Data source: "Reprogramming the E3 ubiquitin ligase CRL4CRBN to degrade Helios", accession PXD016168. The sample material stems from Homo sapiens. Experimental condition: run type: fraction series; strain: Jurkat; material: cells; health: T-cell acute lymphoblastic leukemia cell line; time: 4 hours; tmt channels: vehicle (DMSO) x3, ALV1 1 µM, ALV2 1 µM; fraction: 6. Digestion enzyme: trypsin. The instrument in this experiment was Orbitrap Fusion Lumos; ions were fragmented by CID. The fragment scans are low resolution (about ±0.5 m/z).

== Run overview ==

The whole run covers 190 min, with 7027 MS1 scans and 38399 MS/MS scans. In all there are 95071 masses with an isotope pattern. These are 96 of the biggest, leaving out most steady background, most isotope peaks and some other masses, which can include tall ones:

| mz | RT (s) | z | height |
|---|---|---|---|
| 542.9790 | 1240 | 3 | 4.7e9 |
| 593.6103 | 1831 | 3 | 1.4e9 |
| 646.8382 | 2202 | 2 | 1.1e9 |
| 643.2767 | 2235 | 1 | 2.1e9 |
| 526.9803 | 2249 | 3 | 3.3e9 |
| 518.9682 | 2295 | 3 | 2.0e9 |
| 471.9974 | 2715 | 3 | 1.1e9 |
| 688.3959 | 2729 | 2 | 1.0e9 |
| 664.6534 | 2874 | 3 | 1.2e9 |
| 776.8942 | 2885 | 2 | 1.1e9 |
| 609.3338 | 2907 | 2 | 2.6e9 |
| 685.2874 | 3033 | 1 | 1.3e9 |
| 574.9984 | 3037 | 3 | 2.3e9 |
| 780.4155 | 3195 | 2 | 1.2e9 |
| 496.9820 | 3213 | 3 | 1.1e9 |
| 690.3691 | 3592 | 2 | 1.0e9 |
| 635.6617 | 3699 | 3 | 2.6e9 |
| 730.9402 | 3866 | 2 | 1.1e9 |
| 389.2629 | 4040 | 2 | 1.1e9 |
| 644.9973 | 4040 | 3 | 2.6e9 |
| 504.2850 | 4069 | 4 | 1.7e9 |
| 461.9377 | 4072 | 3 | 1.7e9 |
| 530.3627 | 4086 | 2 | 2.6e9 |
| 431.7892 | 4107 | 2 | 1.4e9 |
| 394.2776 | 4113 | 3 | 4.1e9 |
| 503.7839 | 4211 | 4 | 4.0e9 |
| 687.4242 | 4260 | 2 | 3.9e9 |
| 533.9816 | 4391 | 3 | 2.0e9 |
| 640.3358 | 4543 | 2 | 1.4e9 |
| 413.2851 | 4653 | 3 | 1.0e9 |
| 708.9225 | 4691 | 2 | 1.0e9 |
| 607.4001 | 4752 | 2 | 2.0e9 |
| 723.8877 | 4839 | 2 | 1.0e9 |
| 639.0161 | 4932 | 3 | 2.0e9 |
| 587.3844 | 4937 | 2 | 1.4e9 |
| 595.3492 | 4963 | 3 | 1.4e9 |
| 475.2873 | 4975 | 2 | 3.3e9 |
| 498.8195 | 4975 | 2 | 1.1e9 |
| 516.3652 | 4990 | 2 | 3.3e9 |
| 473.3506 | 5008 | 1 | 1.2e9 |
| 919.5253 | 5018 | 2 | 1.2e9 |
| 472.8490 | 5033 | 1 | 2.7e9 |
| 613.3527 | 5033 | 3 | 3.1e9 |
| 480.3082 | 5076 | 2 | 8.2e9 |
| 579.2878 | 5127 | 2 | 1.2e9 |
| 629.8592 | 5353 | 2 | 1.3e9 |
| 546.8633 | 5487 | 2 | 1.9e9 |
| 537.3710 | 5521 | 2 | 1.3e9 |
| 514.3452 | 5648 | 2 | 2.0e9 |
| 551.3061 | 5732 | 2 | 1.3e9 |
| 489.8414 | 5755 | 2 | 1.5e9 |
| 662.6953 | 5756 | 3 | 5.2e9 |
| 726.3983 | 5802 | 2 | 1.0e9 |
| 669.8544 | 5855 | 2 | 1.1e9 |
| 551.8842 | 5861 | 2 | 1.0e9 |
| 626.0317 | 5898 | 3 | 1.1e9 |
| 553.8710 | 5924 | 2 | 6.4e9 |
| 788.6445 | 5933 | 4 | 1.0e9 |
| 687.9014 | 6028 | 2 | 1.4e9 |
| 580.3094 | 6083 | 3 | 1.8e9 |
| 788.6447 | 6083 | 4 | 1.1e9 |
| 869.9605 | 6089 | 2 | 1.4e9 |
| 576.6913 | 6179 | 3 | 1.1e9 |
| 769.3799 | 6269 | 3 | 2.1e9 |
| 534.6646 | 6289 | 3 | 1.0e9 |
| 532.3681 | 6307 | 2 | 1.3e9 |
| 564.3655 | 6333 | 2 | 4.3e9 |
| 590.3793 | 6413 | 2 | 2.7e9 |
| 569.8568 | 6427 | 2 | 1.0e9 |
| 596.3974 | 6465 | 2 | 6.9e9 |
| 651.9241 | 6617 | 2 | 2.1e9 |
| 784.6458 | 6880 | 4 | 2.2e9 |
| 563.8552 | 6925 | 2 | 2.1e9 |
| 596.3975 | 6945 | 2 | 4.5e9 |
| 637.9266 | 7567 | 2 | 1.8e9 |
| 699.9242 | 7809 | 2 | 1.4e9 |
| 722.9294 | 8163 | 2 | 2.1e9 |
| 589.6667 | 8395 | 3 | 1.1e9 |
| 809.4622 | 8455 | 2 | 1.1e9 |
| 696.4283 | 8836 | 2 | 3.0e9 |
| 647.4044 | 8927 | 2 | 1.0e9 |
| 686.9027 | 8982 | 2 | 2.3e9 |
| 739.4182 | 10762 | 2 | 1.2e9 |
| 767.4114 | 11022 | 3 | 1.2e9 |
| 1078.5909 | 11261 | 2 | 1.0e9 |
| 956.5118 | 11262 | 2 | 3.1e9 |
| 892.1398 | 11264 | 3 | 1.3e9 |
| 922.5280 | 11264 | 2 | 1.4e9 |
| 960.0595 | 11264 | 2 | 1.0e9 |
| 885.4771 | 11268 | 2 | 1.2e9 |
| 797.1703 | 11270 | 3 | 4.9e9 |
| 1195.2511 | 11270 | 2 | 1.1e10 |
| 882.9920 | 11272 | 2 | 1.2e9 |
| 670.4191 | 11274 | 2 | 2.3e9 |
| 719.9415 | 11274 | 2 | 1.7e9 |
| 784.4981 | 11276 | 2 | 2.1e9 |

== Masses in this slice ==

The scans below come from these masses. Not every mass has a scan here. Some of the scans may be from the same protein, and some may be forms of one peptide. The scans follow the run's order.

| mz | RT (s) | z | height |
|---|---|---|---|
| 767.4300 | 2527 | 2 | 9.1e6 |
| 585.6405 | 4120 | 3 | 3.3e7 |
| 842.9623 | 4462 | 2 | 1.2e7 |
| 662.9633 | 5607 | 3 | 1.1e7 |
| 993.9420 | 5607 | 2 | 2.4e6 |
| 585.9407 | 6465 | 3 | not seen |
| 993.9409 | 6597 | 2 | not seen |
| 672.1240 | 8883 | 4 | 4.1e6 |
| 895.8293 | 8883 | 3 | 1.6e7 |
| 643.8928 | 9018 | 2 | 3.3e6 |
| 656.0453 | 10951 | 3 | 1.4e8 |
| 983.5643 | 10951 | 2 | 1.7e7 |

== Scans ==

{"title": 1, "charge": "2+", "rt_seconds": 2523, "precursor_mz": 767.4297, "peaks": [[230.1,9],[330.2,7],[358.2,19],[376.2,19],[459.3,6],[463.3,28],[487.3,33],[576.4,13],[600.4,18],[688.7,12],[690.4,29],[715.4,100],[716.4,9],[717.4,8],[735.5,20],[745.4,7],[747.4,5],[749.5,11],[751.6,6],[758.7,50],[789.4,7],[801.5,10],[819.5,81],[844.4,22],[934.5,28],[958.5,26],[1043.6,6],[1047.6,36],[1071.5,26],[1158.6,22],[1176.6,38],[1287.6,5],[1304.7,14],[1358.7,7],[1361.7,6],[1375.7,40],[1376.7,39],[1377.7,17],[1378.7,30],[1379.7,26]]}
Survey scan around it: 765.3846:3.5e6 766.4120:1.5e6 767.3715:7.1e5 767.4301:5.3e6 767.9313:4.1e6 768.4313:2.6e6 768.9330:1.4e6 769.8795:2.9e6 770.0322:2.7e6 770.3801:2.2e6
Hits:
1. (tmt)-QELDENISK(tmt) | 0.99
Protein: Probable helicase senataxin (SETX, Q7Z333)
What each peak is: a1 330.2, b1 358.2, y1 376.2, a2 459.3, y2 463.3, b2 487.3, y3 576.4, b3 600.4, y4 690.4, b4 715.4, b4+i 716.4, parent-18^2 758.7, y5-18 801.5, y5 819.5, b5 844.4, y6 934.5, b6 958.5, a7 1043.6, y7 1047.6, b7 1071.5, b8 1158.6, y8 1176.6

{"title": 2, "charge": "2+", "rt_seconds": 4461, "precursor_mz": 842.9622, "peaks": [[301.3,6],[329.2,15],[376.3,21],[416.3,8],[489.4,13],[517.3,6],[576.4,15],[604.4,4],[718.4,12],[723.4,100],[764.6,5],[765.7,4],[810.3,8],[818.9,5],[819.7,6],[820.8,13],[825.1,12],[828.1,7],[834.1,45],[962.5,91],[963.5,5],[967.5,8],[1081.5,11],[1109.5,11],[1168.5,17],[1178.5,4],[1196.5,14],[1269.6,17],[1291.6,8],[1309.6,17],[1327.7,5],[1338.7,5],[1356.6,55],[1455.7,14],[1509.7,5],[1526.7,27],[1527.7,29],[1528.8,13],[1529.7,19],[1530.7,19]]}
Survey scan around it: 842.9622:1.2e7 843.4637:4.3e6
Hits:
1. (tmt)-VSTSNEDFSLK(tmt) | 0.99
Protein: Probable helicase senataxin (SETX, Q7Z333)
What each peak is: a1 301.3, b1 329.2, y1 376.3, b2 416.3, y2 489.4, b3 517.3, y3 576.4, b4 604.4, b5 718.4, y4 723.4, parent-18^2 834.1, b7 962.5, b7+i 963.5, y6 967.5, y7 1081.5, b8 1109.5, y8 1168.5, b9-18 1178.5, b9 1196.5, y9 1269.6, b10-18 1291.6, b10 1309.6, y10-18 1338.7, y10 1356.6

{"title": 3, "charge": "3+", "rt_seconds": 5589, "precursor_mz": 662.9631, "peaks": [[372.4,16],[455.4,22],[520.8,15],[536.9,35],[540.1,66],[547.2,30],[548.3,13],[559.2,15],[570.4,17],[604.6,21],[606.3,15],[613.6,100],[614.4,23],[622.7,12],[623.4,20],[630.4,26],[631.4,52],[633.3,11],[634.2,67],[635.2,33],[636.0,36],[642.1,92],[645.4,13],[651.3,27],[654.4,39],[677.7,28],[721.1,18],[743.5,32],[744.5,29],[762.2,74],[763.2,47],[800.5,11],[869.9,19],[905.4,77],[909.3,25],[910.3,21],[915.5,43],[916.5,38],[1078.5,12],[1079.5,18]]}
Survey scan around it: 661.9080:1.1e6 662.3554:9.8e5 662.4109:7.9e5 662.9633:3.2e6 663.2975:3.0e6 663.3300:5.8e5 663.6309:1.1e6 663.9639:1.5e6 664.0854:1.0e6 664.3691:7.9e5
Hits:
1. (tmt)-VVMALGDYM(ox)GASC(cam)HAC(cam) | 0.99
Protein: Eukaryotic initiation factor 4A-I (EIF4A1, P60842)
What each peak is: y8^2 455.4, y9^2 536.9, b8^2 540.1, y4 547.2, y4+i 548.3, b9^2 613.6, y11^2 622.7, b4 630.4, y5 634.2, y5+i 635.2, b10^2 642.1, b11^2 677.7, b12^2 721.1, b5 743.5, y7 762.2, y7+i 763.2, b6 800.5, b15^2 905.4, y8 909.3, b7 915.5, b8 1078.5

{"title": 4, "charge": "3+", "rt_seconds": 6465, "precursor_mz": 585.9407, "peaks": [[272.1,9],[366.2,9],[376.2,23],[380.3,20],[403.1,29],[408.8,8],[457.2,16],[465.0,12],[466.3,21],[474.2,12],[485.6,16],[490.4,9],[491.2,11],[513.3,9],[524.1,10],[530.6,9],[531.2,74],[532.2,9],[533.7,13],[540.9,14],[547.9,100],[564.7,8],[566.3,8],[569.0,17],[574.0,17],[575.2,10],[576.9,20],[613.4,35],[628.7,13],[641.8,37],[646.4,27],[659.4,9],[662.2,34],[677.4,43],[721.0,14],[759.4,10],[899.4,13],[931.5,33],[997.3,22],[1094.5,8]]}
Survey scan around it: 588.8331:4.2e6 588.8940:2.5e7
Relative to scan 3, the neutral mass is about 231.07 Da lighter. Shared peaks include that scan's b9^2, b10^2, b11^2 and b12^2. Shifted by that mass: that scan's y5 to 403.1 (y3 here), y7 to 531.2 (y5 here).
Hits:
1. (tmt)-VVM(ox)ALGDYMGASC(cam)H | 0.99
Protein: Eukaryotic initiation factor 4A-I (EIF4A1, P60842)
What each peak is: y3 403.1, b7^2 466.3, y4 474.2, y5-18 513.3, y5 531.2, y5+i 532.2, b8^2 547.9, b9^2 613.4, b10^2 641.8, b4 646.4, y6 662.2, b11^2 677.4, b12^2 721.0, b5 759.4, b7 931.5, y9 997.3, b8 1094.5

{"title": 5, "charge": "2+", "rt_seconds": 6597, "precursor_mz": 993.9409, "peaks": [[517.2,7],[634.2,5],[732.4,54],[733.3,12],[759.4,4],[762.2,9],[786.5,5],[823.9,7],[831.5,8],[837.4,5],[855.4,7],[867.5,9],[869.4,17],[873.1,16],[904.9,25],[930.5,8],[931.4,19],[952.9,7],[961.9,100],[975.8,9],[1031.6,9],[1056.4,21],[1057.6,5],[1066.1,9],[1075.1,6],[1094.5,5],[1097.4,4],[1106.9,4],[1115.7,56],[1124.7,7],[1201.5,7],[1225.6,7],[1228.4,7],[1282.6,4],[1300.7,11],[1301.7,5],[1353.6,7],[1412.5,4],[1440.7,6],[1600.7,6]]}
The same neutral mass as scan 3, at another charge, but 17 min later. A modification may sit on another residue here, which would move the fragments between the two sites. Recurring here: that scan's b15^2, y5 and y7.
Hits:
1. (tmt)-VVM(ox)ALGDYMGASC(cam)HAC(cam) | 0.99
Protein: Eukaryotic initiation factor 4A-I (EIF4A1, P60842)
What each peak is: y5 634.2, b5 759.4, y7 762.2, b14^2 869.4, b15^2 904.9, b7 931.4, y9 1056.4, b8 1094.5, b9 1225.6, y11 1228.4, b10 1282.6, b11 1353.6, y13 1412.5, b12 1440.7, b13 1600.7

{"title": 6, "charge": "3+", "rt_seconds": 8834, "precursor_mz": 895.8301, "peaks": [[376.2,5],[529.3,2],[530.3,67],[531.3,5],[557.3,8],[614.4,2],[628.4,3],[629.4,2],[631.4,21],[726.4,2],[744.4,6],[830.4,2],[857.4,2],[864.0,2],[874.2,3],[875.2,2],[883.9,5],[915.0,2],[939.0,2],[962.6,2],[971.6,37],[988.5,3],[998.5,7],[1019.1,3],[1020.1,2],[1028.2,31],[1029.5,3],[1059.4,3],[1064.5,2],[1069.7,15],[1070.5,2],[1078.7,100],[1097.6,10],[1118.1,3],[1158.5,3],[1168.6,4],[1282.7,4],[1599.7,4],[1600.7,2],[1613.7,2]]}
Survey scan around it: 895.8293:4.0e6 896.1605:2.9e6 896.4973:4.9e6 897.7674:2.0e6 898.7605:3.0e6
Hits:
1. (tmt)-DVLGPSTVVANSDESQLLTPGK(tmt) | 0.99
Protein: Oxysterol-binding protein-related protein 8 (OSBPL8, Q9BZF1)
What each peak is: y1 376.2, a3 529.3, y3 530.3, y3+i 531.3, b3 557.3, y4 631.4, y5 744.4, y6 857.4, b17^2 971.6, y17^2 988.5, b8 998.5, b18-18^2 1019.1, b18^2 1028.2, a9 or b19-18^2 1069.7, b19^2 1078.7, b9 1097.6, b20-18^2 1118.1, b10 1168.6, b11 1282.7, b14 1613.7

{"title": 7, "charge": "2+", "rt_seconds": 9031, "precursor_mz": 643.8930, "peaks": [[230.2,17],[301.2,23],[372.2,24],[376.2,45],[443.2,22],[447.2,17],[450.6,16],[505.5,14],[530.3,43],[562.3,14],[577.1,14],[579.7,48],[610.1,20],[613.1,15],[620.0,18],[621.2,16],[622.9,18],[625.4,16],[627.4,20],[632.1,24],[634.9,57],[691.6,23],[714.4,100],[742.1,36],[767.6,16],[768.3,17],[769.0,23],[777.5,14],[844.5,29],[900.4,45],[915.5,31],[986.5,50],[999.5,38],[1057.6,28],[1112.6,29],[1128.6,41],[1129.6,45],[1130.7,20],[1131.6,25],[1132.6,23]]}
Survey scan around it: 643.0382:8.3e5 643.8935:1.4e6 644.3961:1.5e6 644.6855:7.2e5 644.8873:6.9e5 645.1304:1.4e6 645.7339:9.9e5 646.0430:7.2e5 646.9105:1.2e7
Hits:
1. (tmt)-AAASLAWVLR | 0.99
Protein: Calmodulin-regulated spectrin-associated protein 3 (CAMSAP3, Q9P1Y5)
What each peak is: b1 301.2, b2 372.2, b3 443.2, b4 530.3, y5-17 627.4, parent-18^2 634.9, b6 714.4, y7 844.5, b7 900.4, y8 915.5, y9 986.5, b8 999.5, b9 1112.6

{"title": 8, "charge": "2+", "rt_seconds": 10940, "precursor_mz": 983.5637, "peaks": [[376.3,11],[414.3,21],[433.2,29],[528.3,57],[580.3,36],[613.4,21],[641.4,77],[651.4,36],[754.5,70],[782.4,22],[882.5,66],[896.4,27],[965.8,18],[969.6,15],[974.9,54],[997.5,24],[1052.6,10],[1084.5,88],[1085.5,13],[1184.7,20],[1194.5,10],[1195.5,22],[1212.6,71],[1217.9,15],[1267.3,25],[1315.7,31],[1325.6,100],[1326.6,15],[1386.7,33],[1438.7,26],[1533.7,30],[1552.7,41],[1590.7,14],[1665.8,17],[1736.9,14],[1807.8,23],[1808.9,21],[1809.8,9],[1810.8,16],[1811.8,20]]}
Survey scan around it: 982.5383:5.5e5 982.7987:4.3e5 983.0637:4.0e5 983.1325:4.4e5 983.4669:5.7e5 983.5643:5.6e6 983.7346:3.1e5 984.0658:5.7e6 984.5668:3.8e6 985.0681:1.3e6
Hits:
1. (tmt)-ALNILQSTNMAFGK(tmt) | 0.99
Protein: Replication factor C subunit 5 (RFC5, P40937)
What each peak is: y1 376.3, b2 414.3, y2 433.2, b3 528.3, y3 580.3, a4 613.4, b4 641.4, y4 651.4, b5 754.5, y5 782.4, b6 882.5, y6 896.4, b7 969.6, parent-18^2 974.9, y7 997.5, b8-18 1052.6, y8 1084.5, y8+i 1085.5, b9 1184.7, y9-18 1194.5, y9-17 1195.5, y9 1212.6, b10 1315.7, y10 1325.6, y10+i 1326.6, b11 1386.7, y11 1438.7, b12 1533.7, y12 1552.7, b13 1590.7, y13 1665.8

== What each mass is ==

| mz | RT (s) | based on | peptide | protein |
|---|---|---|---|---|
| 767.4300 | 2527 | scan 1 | (tmt)-QELDENISK(tmt) | SETX |
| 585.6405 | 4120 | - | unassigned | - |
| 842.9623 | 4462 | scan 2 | (tmt)-VSTSNEDFSLK(tmt) | SETX |
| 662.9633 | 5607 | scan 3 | (tmt)-VVMALGDYM(ox)GASC(cam)HAC(cam) | EIF4A1 |
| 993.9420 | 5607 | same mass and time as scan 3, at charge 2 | (tmt)-VVMALGDYM(ox)GASC(cam)HAC(cam) | EIF4A1 |
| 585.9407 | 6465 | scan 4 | (tmt)-VVM(ox)ALGDYMGASC(cam)H | EIF4A1 |
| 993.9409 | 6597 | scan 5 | (tmt)-VVM(ox)ALGDYMGASC(cam)HAC(cam) | EIF4A1 |
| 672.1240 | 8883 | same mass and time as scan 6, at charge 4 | (tmt)-DVLGPSTVVANSDESQLLTPGK(tmt) | OSBPL8 |
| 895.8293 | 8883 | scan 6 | (tmt)-DVLGPSTVVANSDESQLLTPGK(tmt) | OSBPL8 |
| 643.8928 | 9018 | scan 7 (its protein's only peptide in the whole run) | (tmt)-AAASLAWVLR | CAMSAP3 (rests on one peptide) |
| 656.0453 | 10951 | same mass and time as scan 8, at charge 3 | (tmt)-ALNILQSTNMAFGK(tmt) | RFC5 |
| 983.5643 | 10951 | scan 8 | (tmt)-ALNILQSTNMAFGK(tmt) | RFC5 |

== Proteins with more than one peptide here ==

- Scans 1 and 2: 2 peptides of Probable helicase senataxin (SETX, Q7Z333). These scans cover residues 758-768 and 2110-2118 of its 2677 residues.
- Scans 3, 4 and 5: 2 peptides of Eukaryotic initiation factor 4A-I (EIF4A1, P60842). These scans cover residues 119-134 of its 406 residues.